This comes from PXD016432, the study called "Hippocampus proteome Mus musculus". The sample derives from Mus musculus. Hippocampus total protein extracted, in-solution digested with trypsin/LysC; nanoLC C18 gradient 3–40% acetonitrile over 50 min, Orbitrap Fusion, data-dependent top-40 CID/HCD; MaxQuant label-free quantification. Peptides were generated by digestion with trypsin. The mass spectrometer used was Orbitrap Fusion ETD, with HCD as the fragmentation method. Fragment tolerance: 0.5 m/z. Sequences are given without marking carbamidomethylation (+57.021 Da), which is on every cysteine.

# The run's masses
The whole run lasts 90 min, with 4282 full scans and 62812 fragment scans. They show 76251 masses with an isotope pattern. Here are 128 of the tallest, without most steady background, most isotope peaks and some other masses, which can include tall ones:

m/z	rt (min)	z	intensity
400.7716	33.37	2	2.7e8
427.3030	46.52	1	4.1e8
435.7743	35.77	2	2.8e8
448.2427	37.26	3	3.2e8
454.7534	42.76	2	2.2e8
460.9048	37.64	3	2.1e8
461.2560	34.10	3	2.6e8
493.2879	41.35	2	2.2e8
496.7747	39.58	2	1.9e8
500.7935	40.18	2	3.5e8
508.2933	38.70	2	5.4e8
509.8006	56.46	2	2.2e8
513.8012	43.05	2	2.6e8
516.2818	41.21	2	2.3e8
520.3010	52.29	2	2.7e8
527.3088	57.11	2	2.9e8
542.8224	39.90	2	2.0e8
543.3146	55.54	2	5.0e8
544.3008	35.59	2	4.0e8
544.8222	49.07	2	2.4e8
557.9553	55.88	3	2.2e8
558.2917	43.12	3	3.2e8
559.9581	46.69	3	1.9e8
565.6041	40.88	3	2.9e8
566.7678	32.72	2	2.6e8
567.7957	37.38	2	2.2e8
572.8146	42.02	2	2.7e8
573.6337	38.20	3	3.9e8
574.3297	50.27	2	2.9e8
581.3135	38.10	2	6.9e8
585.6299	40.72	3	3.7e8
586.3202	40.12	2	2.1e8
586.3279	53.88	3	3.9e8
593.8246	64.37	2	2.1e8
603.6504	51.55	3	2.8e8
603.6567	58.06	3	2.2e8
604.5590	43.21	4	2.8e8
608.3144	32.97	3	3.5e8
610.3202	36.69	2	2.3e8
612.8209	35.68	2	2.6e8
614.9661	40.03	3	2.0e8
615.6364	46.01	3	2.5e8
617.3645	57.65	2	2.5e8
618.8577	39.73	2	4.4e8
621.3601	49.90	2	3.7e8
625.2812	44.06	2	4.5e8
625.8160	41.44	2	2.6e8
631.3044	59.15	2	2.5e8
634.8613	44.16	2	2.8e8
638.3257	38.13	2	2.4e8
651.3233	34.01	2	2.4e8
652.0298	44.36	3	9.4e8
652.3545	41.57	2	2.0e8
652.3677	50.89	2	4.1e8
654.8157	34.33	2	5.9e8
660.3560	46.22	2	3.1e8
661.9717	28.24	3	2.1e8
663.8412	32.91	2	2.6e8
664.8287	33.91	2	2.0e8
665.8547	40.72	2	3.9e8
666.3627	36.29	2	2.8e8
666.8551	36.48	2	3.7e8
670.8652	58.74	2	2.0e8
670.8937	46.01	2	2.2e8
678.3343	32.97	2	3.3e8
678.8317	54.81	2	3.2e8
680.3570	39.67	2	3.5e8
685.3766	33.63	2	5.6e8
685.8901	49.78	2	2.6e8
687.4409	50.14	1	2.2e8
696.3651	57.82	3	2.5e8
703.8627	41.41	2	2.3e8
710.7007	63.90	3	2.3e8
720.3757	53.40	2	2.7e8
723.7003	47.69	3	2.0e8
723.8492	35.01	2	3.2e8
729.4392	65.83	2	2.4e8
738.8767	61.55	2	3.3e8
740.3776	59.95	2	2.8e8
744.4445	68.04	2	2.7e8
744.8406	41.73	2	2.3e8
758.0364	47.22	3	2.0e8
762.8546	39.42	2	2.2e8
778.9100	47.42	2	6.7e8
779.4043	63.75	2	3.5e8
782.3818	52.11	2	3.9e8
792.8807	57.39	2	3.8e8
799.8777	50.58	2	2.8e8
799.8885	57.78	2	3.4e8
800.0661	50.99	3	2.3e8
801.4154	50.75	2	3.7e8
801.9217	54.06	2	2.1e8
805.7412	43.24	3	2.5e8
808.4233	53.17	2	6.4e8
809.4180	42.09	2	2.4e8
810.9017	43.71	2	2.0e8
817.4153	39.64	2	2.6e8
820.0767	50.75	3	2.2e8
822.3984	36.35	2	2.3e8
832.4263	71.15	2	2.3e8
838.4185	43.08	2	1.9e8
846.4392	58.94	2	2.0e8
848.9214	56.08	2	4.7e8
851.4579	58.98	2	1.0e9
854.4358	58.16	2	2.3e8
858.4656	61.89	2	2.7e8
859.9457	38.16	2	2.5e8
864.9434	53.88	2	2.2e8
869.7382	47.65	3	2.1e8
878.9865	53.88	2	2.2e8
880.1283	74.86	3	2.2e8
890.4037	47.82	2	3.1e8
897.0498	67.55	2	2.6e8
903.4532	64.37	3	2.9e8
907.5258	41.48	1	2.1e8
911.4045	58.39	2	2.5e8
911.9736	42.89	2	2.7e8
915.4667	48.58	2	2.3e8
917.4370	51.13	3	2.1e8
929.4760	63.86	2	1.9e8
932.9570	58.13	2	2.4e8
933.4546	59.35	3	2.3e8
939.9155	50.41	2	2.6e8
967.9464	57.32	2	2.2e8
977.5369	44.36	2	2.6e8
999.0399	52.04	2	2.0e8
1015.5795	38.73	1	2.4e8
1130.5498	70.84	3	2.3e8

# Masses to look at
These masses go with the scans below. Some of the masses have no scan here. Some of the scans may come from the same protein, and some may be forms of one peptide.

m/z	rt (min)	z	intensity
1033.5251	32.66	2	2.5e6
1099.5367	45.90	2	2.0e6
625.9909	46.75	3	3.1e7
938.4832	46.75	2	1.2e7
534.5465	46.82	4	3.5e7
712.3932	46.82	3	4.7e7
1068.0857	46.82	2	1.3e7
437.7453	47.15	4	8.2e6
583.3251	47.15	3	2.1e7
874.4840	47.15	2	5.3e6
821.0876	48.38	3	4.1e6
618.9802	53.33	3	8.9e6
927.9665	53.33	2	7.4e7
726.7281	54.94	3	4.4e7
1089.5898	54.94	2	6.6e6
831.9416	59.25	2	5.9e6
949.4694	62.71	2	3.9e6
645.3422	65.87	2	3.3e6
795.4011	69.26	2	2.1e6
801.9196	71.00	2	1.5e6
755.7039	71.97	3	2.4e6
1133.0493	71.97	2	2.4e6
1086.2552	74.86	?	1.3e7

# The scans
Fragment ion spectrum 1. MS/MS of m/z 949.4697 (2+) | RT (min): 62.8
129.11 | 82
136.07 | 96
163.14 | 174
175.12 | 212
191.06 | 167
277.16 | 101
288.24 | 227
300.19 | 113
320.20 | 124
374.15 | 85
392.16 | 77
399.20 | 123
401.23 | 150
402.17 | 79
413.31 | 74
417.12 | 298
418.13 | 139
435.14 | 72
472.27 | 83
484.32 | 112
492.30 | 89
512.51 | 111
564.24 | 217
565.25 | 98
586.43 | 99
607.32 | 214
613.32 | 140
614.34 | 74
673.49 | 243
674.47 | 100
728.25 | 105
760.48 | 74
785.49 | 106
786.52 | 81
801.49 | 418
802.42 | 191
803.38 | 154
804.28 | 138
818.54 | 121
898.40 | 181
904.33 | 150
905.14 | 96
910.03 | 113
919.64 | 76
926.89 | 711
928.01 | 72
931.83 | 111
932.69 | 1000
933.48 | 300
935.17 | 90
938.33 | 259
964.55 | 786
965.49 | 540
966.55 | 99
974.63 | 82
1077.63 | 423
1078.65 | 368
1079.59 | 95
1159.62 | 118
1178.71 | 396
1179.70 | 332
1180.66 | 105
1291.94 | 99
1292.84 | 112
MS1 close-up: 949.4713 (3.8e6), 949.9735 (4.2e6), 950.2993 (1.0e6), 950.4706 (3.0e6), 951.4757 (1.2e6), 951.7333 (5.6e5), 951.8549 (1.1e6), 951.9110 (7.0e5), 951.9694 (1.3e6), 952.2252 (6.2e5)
Proposed sequence: [Carbamyl]-FEDGDLTLYQSNAILR
Estimated confidence: likely
Labelled peaks:
175.12 y1
288.24 y2
401.23 y3
472.27 y4
586.43 y5
673.49 y6
801.49 y7
964.55 y8
1077.63 y9
1178.71 y10
191.06 b1
320.20 b2
435.14 b3
492.30 b4
607.32 b5
417.12 b3-H2O
163.14 a1
136.07 immonium Y
674.47 y6 M+1
802.42 y7 M+1
965.49 y8 M+1
1078.65 y9 M+1
1179.70 y10 M+1

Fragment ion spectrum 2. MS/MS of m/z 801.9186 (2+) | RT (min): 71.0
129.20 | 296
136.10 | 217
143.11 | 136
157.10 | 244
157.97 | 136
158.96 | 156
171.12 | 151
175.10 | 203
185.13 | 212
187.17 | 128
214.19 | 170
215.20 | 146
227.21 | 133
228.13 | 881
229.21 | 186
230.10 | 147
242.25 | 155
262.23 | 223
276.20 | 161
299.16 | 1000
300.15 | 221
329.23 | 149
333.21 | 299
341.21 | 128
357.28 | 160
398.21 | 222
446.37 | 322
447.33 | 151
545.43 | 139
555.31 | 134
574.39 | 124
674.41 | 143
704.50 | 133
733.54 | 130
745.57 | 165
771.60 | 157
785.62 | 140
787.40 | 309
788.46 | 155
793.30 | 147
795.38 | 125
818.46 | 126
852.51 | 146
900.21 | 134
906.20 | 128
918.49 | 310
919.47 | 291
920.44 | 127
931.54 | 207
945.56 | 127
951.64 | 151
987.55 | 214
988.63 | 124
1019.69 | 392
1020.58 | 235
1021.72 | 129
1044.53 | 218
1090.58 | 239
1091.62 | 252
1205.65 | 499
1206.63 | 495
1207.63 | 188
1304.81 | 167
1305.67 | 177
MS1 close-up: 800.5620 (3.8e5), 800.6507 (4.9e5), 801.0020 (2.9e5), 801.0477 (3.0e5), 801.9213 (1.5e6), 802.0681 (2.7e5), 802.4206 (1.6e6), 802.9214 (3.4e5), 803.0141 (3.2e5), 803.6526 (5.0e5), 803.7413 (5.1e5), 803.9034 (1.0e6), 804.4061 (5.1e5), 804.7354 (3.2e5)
Proposed sequence: [Carbamyl]-LAAVDATMNQVLASR
Estimated confidence: probable
Labelled peaks:
175.10 y1
262.23 y2
333.21 y3
446.37 y4
545.43 y5
787.40 y7
918.49 y8
1019.69 y9
1090.58 y10
1205.65 y11
1304.81 y12
157.10 b1
228.13 b2
299.16 b3
398.21 b4
129.20 a1
788.46 y7 M+1
1020.58 y9 M+1

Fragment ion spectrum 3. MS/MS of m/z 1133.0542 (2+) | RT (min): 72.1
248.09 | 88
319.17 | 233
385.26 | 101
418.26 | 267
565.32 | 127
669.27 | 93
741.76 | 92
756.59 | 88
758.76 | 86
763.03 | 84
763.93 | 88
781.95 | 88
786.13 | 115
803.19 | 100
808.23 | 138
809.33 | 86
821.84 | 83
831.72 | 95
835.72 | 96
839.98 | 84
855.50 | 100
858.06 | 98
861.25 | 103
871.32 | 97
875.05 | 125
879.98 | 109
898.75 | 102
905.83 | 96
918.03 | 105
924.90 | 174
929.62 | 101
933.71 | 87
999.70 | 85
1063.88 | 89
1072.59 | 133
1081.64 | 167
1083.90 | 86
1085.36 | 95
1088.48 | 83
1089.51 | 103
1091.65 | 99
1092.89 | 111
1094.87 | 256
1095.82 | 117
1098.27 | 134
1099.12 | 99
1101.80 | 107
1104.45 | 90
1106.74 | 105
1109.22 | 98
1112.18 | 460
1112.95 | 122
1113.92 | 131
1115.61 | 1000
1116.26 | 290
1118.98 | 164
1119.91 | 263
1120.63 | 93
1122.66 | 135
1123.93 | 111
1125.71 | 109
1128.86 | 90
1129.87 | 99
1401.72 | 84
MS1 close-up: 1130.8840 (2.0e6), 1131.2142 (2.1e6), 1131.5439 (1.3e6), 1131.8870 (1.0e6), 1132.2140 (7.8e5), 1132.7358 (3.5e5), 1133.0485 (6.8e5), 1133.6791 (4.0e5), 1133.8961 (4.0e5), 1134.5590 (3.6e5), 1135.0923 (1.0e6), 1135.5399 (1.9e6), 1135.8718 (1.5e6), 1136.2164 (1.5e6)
Proposed sequence: [Carbamyl]-FGAVFLWDTGSSVGEITGHNK
Estimated confidence: possible
Labelled peaks:
669.27 y6
855.50 y8
1401.72 y14
248.09 b2
319.17 b3
418.26 b4
565.32 b5

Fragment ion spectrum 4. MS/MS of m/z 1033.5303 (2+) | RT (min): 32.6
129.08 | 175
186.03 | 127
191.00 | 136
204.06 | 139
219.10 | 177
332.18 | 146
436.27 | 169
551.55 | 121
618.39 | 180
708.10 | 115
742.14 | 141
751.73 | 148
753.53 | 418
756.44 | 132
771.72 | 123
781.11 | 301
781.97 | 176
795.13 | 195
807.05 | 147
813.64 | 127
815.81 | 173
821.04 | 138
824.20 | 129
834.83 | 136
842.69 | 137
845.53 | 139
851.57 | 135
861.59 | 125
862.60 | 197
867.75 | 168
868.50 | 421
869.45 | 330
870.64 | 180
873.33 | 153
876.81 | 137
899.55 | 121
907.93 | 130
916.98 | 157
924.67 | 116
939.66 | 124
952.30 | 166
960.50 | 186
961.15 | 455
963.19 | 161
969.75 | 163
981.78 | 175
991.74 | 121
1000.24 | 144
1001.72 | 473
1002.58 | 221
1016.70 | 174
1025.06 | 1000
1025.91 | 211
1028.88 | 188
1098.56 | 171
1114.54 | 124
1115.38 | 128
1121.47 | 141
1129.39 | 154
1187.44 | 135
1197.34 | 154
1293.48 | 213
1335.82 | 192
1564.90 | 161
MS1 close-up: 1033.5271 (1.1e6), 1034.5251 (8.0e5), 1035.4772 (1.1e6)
Proposed sequence: AFLSSPEHVNRPINGN[Deamidated]GKQ
Estimated confidence: likely
Also possible: AFLSSPEHVNRPIN[Deamidated]GNGKQ [unlikely]
Labelled peaks (first sequence):
618.39 y6
1098.56 y10
781.11 y14++
924.67 y17++
219.10 b2
1335.82 b12
960.50 b18++
129.08 y1-H2O
332.18 y3 or b3

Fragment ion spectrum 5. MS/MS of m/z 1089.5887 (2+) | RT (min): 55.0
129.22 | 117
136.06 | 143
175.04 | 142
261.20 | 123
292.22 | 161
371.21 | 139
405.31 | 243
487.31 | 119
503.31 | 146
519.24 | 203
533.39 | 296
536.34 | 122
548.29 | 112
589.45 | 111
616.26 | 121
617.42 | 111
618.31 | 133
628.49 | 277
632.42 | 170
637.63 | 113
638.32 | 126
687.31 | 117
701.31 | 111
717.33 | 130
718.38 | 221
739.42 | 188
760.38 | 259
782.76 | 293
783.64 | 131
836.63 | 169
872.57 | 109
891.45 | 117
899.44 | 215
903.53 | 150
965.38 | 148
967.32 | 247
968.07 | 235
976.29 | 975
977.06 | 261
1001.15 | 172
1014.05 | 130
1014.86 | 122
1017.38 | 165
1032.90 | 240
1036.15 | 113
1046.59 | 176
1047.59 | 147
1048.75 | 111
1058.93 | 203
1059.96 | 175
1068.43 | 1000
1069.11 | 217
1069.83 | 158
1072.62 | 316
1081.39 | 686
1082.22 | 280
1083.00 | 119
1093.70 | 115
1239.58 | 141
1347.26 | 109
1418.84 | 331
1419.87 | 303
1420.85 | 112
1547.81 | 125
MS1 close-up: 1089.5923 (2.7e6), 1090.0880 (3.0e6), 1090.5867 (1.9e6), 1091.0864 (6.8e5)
Proposed sequence: [Carbamyl]-ALPGHLKPFETLLSQNQGGK
Estimated confidence: probable
Labelled peaks:
261.20 y3
503.31 y5
718.38 y7
1418.84 y13
976.29 y18++
1032.90 y19++
519.24 b5
632.42 b6
760.38 b7
1547.81 b14
129.22 y1-H2O
371.21 y4-H2O
1081.39 precursor-NH3++
1419.87 y13 M+1

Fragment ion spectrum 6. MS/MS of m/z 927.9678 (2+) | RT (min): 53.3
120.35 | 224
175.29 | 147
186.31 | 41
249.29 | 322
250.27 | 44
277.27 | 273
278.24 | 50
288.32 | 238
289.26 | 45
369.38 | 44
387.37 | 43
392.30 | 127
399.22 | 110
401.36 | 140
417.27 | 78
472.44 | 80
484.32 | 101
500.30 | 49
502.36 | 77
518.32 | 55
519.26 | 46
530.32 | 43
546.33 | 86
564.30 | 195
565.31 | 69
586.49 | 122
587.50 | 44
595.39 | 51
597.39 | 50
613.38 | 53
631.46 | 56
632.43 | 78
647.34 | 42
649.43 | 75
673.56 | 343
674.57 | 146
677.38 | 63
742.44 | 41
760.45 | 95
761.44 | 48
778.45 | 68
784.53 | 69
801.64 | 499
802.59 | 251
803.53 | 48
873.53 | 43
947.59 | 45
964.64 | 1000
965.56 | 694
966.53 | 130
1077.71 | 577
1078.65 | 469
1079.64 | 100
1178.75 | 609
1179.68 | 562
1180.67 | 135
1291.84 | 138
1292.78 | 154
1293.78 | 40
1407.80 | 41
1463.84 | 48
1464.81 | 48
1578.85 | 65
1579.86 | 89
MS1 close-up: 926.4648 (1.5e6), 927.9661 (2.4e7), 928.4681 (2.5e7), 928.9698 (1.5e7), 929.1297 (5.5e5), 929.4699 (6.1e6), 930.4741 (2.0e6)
Proposed sequence: FEDGDLTLYQSNAILR
Estimated confidence: confident
Labelled peaks:
175.29 y1
288.32 y2
401.36 y3
472.44 y4
586.49 y5
673.56 y6
801.64 y7
964.64 y8
1077.71 y9
1178.75 y10
1291.84 y11
1463.84 y13
1578.85 y14
277.27 b2
392.30 b3
564.30 b5
677.38 b6
778.45 b7
784.53 y7-NH3
947.59 y8-NH3
546.33 b5-H2O
760.45 b7-H2O
873.53 b8-H2O
249.29 a2
649.43 a6
565.31 b5 M+1
587.50 y5 M+1
674.57 y6 M+1
802.59 y7 M+1
965.56 y8 M+1
1078.65 y9 M+1
1179.68 y10 M+1
1464.81 y13 M+1

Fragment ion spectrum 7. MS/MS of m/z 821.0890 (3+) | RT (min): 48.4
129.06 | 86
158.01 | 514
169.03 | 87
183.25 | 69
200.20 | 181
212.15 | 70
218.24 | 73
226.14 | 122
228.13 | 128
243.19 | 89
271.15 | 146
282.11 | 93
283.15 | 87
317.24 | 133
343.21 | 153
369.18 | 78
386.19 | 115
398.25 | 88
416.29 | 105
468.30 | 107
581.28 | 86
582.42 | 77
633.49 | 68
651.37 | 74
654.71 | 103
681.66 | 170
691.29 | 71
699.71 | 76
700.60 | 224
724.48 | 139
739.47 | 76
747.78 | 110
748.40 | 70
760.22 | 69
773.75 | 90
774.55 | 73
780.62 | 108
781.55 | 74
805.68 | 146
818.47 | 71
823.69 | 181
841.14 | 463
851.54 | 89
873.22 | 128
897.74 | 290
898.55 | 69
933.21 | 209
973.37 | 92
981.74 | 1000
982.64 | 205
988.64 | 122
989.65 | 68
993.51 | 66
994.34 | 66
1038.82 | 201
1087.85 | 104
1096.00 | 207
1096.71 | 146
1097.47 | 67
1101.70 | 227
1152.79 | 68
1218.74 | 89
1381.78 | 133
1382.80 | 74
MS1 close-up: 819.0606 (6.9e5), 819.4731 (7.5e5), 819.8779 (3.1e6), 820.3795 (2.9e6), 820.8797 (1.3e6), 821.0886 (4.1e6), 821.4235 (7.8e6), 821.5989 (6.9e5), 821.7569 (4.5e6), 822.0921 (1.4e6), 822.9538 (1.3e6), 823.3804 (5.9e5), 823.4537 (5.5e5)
Proposed sequence: [Carbamyl]-NIDNPAIADIYTEHAHQVVVAK
Estimated confidence: probable
Labelled peaks:
218.24 y2
317.24 y3
416.29 y4
780.62 y7
851.54 y8
988.64 y9
1218.74 y11
1381.78 y12
691.29 y12++
747.78 y13++
805.68 y14++
841.14 y15++
897.74 y16++
933.21 y17++
981.74 y18++
654.71 y18+++
1038.82 y19++
1096.00 y20++
1152.79 y21++
158.01 b1
271.15 b2
386.19 b3
129.06 y1-H2O
200.20 y2-H2O
398.25 y4-H2O
369.18 b3-NH3
651.37 b6-NH3
243.19 a2
989.65 y9 M+1
1382.80 y12 M+1

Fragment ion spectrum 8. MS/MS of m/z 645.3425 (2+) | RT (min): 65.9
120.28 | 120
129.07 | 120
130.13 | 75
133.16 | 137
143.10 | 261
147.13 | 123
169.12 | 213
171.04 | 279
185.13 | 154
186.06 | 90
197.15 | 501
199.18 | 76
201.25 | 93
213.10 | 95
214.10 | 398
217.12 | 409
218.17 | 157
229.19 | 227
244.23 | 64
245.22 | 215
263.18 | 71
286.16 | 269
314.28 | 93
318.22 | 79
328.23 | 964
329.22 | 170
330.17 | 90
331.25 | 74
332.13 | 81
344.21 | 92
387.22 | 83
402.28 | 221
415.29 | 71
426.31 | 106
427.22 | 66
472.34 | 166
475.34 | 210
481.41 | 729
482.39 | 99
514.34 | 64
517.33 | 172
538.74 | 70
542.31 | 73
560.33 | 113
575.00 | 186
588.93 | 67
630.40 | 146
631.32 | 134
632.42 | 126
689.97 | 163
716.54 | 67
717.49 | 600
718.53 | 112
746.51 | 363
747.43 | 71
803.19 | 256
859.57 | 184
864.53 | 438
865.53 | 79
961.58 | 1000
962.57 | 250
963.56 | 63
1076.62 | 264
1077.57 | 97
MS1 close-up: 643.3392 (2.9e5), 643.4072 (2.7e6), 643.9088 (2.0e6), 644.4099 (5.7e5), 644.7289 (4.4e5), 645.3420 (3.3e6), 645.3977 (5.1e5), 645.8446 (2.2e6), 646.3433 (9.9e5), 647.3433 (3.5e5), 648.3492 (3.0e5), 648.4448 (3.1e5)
Proposed sequence: LVNVSSM[Oxidation]GGTVPL
Estimated confidence: confident
Labelled peaks:
229.19 y2
328.23 y3
864.53 y9
213.10 b2
426.31 b4
185.13 a2
865.53 y9 M+1

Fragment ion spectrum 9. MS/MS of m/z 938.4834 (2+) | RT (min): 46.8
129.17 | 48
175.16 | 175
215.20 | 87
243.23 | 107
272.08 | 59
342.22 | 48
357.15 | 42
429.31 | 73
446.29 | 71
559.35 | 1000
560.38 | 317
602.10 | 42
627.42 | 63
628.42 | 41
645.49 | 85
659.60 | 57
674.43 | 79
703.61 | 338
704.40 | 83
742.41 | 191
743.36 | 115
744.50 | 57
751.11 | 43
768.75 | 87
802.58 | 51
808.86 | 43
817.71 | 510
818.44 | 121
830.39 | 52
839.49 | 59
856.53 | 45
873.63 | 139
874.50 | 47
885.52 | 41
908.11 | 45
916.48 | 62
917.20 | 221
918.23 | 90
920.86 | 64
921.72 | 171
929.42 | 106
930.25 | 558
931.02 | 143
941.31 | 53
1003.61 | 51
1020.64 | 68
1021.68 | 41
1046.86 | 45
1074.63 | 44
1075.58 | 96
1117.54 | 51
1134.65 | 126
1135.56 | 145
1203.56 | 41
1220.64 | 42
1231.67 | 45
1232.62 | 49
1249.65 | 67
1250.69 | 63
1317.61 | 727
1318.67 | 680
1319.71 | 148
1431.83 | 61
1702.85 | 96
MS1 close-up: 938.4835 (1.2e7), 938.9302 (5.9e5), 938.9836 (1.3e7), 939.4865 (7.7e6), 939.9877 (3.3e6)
Proposed sequence: LEVERDNFAQDLGTLR
Estimated confidence: confident
Labelled peaks:
175.16 y1
446.29 y4
559.35 y5
674.43 y6
802.58 y7
873.63 y8
1020.64 y9
1134.65 y10
1249.65 y11
703.61 y12++
817.71 y14++
243.23 b2
342.22 b3
627.42 b5
742.41 b6
1074.63 b9
1317.61 b11
429.31 y4-NH3
1117.54 y10-NH3
1231.67 y11-H2O
1232.62 y11-NH3
839.49 b7-NH3
215.20 a2
929.42 precursor-H2O++
560.38 y5 M+1
743.36 b6 M+1
874.50 y8 M+1
1021.68 y9 M+1
1250.69 y11 M+1
1318.67 b11 M+1

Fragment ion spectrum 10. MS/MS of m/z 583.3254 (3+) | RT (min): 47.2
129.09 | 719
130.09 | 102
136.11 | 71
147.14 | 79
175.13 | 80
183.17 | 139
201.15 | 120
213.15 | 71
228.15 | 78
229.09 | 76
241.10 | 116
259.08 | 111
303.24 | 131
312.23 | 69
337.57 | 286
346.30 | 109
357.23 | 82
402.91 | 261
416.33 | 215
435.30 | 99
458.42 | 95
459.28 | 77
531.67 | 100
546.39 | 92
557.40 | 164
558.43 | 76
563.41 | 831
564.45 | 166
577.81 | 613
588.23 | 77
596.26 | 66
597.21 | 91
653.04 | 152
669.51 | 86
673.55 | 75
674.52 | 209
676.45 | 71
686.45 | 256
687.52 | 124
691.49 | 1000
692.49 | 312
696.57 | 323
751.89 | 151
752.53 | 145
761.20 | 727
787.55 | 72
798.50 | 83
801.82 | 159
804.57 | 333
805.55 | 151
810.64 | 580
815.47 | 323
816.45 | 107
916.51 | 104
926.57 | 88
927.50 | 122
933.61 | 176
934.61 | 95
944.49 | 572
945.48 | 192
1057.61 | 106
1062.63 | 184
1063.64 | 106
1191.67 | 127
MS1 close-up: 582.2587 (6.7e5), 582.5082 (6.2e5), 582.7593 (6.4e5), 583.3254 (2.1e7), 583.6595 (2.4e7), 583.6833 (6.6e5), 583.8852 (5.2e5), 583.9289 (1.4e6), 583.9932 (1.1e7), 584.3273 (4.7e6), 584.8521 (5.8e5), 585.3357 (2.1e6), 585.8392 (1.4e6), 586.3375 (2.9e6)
Proposed sequence: KVESLEEEIQFLRK
Estimated confidence: confident
Labelled peaks:
147.14 y1
303.24 y2
416.33 y3
563.41 y4
691.49 y5
346.30 y5++
804.57 y6
402.91 y6++
933.61 y7
312.23 y7+++
1062.63 y8
1191.67 y9
596.26 y9++
653.04 y10++
696.57 y11++
761.20 y12++
810.64 y13++
228.15 b2
357.23 b3
557.40 b5
686.45 b6
815.47 b7
944.49 b8
1057.61 b9
129.09 y1-H2O
546.39 y4-NH3
673.55 y5-H2O
674.52 y5-NH3
787.55 y6-NH3
458.42 y7-H2O++
927.50 b8-NH3
801.82 b13++ or y13-H2O++
558.43 b5 M+1
564.45 y4 M+1
687.52 b6 M+1
692.49 y5 M+1
805.55 y6 M+1
816.45 b7 M+1
934.61 y7 M+1
945.48 b8 M+1
1063.64 y8 M+1

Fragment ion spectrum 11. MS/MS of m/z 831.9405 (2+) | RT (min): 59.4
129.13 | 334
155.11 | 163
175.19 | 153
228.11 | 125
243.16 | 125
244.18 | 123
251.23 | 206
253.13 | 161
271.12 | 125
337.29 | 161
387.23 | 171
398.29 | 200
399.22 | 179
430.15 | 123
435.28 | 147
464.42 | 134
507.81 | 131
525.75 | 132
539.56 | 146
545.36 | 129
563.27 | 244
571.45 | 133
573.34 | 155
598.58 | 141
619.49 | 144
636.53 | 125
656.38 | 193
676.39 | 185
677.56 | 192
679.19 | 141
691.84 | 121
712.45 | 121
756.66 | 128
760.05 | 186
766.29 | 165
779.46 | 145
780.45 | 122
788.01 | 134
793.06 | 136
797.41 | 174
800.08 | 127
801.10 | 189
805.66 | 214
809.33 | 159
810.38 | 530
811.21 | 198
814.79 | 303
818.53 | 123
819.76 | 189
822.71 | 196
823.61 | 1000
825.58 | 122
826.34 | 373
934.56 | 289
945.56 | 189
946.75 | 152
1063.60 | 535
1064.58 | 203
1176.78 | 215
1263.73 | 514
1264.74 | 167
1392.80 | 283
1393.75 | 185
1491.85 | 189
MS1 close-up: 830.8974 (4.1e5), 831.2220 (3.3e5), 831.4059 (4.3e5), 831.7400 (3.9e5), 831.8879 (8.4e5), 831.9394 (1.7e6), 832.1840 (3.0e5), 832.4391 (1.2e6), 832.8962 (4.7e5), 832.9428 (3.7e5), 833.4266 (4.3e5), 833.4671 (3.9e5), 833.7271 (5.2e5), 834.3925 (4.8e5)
Proposed sequence: [Carbamyl]-KVESLEEEIQFLR
Estimated confidence: likely
Also possible: K[Carbamyl]VESLEEEIQFLR [unlikely]
Labelled peaks (first sequence):
175.19 y1
435.28 y3
563.27 y4
676.39 y5
805.66 y6
934.56 y7
1063.60 y8
1176.78 y9
1263.73 y10
1392.80 y11
1491.85 y12
271.12 b2
545.36 y4-H2O
712.45 b6-NH3
243.16 a2
1064.58 y8 M+1
1264.74 y10 M+1
1393.75 y11 M+1

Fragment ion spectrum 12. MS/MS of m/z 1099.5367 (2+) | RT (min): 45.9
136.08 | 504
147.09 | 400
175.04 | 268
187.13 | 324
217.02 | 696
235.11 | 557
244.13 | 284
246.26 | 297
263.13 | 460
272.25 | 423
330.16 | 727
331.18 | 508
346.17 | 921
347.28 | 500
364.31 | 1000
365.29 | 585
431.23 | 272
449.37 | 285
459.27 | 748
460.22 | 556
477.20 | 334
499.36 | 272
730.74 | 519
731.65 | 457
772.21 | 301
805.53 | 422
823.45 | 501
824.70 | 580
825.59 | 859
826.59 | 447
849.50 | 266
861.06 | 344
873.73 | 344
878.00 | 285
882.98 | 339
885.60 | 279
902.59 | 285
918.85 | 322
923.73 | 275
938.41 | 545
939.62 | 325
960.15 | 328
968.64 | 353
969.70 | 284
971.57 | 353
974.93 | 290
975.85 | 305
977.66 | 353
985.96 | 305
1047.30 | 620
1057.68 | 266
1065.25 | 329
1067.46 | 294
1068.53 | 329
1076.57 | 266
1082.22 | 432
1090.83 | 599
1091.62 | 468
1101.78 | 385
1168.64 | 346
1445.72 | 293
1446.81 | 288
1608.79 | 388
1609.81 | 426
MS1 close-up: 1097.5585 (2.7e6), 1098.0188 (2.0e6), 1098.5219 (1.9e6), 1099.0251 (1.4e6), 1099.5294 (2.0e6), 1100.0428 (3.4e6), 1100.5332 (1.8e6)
Proposed sequence: YVTLIYTNYEN[Deamidated]GKNDYVK
Estimated confidence: probable
Labelled peaks:
147.09 y1
246.26 y2
823.45 y7
938.41 y8
1067.46 y9
1445.72 y12
1608.79 y13
263.13 b2
364.31 b3
477.20 b4
346.17 b3-H2O
459.27 b4-H2O
235.11 a2
449.37 a4
968.64 b8 or y16++
1090.83 precursor-H2O++
1446.81 y12 M+1
1609.81 y13 M+1

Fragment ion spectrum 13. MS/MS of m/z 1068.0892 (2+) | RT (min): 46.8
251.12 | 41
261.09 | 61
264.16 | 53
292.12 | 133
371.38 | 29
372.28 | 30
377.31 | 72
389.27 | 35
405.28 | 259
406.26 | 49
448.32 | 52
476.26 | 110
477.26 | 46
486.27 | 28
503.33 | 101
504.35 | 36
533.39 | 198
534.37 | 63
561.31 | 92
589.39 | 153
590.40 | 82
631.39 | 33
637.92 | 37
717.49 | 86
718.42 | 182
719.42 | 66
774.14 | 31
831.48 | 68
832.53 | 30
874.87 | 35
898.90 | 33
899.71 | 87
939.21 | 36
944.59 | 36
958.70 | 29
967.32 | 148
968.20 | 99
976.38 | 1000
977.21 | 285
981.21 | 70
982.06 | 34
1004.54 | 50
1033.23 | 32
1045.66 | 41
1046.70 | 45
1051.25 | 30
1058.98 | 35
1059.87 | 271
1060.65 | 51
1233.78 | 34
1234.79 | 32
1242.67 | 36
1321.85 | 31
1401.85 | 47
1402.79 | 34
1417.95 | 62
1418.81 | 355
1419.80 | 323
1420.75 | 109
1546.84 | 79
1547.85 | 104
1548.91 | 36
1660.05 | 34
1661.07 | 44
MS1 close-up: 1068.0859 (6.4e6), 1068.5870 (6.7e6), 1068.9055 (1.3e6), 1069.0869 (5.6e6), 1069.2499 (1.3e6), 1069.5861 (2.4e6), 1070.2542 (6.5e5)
Against scan 5, this peptide measures about 43.00 Da lighter. Recurring here: that scan's y3, y5, y7, y13 and y18++. Shifted by that mass: scan 5's b5 to 476.26, b6 to 589.39, b7 to 717.49.
Proposed sequence: ALPGHLKPFETLLSQNQGGK
Estimated confidence: confident
Labelled peaks:
261.09 y3
389.27 y4
503.33 y5
631.39 y6
718.42 y7
831.48 y8
1045.66 y10
1321.85 y12
1418.81 y13
1546.84 y14
774.14 y14++
1660.05 y15
976.38 y18++
476.26 b5
589.39 b6
717.49 b7
1417.95 b13
372.28 y4-NH3
486.27 y5-NH3
967.32 y18-H2O++
264.16 b3-H2O
448.32 a5
561.31 a6
1059.87 precursor-NH3++
477.26 b5 M+1
504.35 y5 M+1
719.42 y7 M+1
832.53 y8 M+1
1419.80 y13 M+1

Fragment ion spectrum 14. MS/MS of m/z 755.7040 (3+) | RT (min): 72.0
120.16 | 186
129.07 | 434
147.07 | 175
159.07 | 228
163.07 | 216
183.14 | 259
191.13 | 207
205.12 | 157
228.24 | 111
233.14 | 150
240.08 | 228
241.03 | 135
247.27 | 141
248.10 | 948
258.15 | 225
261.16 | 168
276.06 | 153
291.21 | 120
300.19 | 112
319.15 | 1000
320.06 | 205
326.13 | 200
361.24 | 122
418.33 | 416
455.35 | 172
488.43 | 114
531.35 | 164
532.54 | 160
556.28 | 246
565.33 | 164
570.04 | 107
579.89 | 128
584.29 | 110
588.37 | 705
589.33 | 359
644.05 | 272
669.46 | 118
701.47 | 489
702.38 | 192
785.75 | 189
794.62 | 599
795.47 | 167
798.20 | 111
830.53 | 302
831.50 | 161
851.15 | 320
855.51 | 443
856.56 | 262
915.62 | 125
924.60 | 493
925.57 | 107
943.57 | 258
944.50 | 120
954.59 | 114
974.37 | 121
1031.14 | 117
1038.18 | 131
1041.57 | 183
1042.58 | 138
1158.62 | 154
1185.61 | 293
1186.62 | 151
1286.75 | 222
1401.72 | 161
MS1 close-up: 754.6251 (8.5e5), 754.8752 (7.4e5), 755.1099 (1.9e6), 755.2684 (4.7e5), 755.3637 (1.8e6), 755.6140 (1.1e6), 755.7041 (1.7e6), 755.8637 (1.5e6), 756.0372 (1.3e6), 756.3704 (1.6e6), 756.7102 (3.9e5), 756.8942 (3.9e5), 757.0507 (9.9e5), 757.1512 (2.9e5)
Proposed sequence: [Carbamyl]-FGAVFLWDTGSSVGEITGHNK
Estimated confidence: probable
Labelled peaks:
147.07 y1
261.16 y2
455.35 y4
228.24 y4++
556.28 y5
669.46 y6
855.51 y8
954.59 y9
1041.57 y10
1185.61 y12
1286.75 y13
644.05 y13++
1401.72 y14
701.47 y14++
794.62 y15++
851.15 y16++
924.60 y17++
974.37 y18++
1038.18 y20++
191.13 b1
248.10 b2
319.15 b3
418.33 b4
565.33 b5
129.07 y1-H2O
584.29 y12-H2O++
915.62 y17-H2O++
163.07 a1
291.21 a3
120.16 immonium F
159.07 immonium W
856.56 y8 M+1
1042.58 y10 M+1
1186.62 y12 M+1

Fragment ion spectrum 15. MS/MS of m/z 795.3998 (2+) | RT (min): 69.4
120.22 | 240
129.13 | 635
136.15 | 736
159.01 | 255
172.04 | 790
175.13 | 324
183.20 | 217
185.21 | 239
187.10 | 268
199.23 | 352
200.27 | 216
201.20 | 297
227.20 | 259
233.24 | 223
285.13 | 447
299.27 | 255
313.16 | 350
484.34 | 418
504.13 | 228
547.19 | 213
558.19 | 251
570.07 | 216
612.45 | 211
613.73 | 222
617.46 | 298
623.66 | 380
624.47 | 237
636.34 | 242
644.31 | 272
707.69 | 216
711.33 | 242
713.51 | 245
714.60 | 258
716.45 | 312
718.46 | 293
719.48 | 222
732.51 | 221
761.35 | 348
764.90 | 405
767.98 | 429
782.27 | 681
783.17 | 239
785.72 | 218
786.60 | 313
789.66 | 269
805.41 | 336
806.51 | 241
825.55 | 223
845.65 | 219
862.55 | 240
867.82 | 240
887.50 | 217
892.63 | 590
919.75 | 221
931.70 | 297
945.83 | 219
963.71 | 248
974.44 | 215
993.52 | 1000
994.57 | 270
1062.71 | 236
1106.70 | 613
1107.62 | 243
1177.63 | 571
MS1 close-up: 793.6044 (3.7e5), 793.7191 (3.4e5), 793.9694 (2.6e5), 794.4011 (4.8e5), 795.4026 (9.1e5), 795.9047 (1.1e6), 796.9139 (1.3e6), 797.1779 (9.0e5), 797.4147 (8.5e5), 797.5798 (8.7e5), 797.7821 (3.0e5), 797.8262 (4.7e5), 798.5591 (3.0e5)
Proposed sequence: [Carbamyl]-QLQALTCDLESLR
Estimated confidence: probable
Labelled peaks:
175.13 y1
617.46 y5
732.51 y6
892.63 y7
993.52 y8
1106.70 y9
1177.63 y10
172.04 b1
285.13 b2
484.34 b4
786.60 precursor-H2O++
994.57 y8 M+1
1107.62 y9 M+1

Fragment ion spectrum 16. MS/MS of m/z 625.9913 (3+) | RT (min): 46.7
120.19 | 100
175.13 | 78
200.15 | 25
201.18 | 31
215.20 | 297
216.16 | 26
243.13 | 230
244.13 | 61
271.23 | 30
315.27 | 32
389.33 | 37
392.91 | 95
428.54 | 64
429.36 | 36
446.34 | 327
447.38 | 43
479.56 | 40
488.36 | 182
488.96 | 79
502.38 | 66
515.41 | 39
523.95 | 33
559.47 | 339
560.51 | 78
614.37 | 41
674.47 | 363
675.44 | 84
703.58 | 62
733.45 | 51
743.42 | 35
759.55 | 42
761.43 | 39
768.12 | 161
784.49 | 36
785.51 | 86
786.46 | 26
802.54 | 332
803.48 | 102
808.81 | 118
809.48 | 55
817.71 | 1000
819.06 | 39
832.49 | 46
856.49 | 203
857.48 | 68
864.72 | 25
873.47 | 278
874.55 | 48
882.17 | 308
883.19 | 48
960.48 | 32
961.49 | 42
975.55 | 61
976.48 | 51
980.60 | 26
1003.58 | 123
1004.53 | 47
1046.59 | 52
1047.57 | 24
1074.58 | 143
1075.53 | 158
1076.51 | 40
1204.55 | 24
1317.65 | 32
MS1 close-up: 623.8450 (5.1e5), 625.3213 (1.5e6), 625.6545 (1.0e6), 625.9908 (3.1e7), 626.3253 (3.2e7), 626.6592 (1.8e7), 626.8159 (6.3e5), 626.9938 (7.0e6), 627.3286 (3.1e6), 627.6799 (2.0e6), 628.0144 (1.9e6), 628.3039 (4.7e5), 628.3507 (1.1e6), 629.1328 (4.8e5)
Same neutral mass as scan 9, at another charge and at about the same time. Shared peaks include that scan's y1, y4, y5, y6, y7, y8, y12++ and y14++.
Proposed sequence: LEVERDNFAQDLGTLR
Estimated confidence: confident
Labelled peaks:
175.13 y1
389.33 y3
446.34 y4
559.47 y5
674.47 y6
802.54 y7
873.47 y8
703.58 y12++
768.12 y13++
817.71 y14++
882.17 y15++
243.13 b2
856.49 b7
1003.58 b8
1074.58 b9
1317.65 b11
784.49 y7-H2O
785.51 y7-NH3
215.20 a2
808.81 y14-H2O++ or y14-NH3++
120.19 immonium F
447.38 y4 M+1
560.51 y5 M+1
675.44 y6 M+1
786.46 y7-NH3 M+1
803.48 y7 M+1
857.48 b7 M+1
874.55 y8 M+1
1004.53 b8 M+1

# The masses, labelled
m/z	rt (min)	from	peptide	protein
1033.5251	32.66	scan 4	AFLSSPEHVNRPINGN[Deamidated]GKQ (site uncertain)	Gstp1 (or a close relative)
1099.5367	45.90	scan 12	YVTLIYTNYEN[Deamidated]GKNDYVK	Gstp1
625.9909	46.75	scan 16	LEVERDNFAQDLGTLR	Gfap
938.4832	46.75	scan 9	LEVERDNFAQDLGTLR	Gfap
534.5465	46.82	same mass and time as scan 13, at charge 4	ALPGHLKPFETLLSQNQGGK	Gstp1 (or a close relative)
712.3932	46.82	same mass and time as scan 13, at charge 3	ALPGHLKPFETLLSQNQGGK	Gstp1 (or a close relative)
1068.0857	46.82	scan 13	ALPGHLKPFETLLSQNQGGK	Gstp1 (or a close relative)
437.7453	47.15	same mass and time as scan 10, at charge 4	KVESLEEEIQFLRK	Gfap
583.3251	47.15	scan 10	KVESLEEEIQFLRK	Gfap
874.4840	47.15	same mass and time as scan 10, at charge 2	KVESLEEEIQFLRK	Gfap
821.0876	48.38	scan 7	[Carbamyl]-NIDNPAIADIYTEHAHQVVVAK	Wdr1
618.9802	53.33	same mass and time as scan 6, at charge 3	FEDGDLTLYQSNAILR	Gstp1 (or a close relative)
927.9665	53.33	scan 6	FEDGDLTLYQSNAILR	Gstp1 (or a close relative)
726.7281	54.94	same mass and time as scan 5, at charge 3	[Carbamyl]-ALPGHLKPFETLLSQNQGGK	Gstp1 (or a close relative)
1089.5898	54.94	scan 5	[Carbamyl]-ALPGHLKPFETLLSQNQGGK	Gstp1 (or a close relative)
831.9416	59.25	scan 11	[Carbamyl]-KVESLEEEIQFLR (site uncertain)	Gfap
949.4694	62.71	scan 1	[Carbamyl]-FEDGDLTLYQSNAILR (uncertain)	Gstp1 (or a close relative), if the peptide is right
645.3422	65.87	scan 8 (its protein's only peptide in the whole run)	LVNVSSM[Oxidation]GGTVPL	Hsd17b2 (rests on one peptide)
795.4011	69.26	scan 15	[Carbamyl]-QLQALTCDLESLR	Gfap
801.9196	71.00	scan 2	[Carbamyl]-LAAVDATMNQVLASR	Pdia6
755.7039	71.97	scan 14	[Carbamyl]-FGAVFLWDTGSSVGEITGHNK	Wdr1
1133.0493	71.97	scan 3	[Carbamyl]-FGAVFLWDTGSSVGEITGHNK (only a guess)	Wdr1, if the peptide is right
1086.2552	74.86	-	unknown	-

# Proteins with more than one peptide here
- Scans 4, 5, 6, 12 and 13: 4 peptides of Glutathione S-transferase P 1 (Gstp1, P19157). These scans cover residues 56-71, 104-141 and 192-210 of its 210 residues. 3 of the peptides could also come from a close relative. Scan 1 may belong here too.
- Scans 7 and 14: 2 peptides of WD repeat-containing protein 1 (Wdr1, O88342). These scans cover residues 44-65 and 127-147 of its 606 residues. Scan 3 may belong here too.
- Scans 9, 10, 11, 15 and 16: 4 peptides of Glial fibrillary acidic protein (Gfap, P03995). These scans cover residues 134-149, 186-199 and 285-297 of its 430 residues.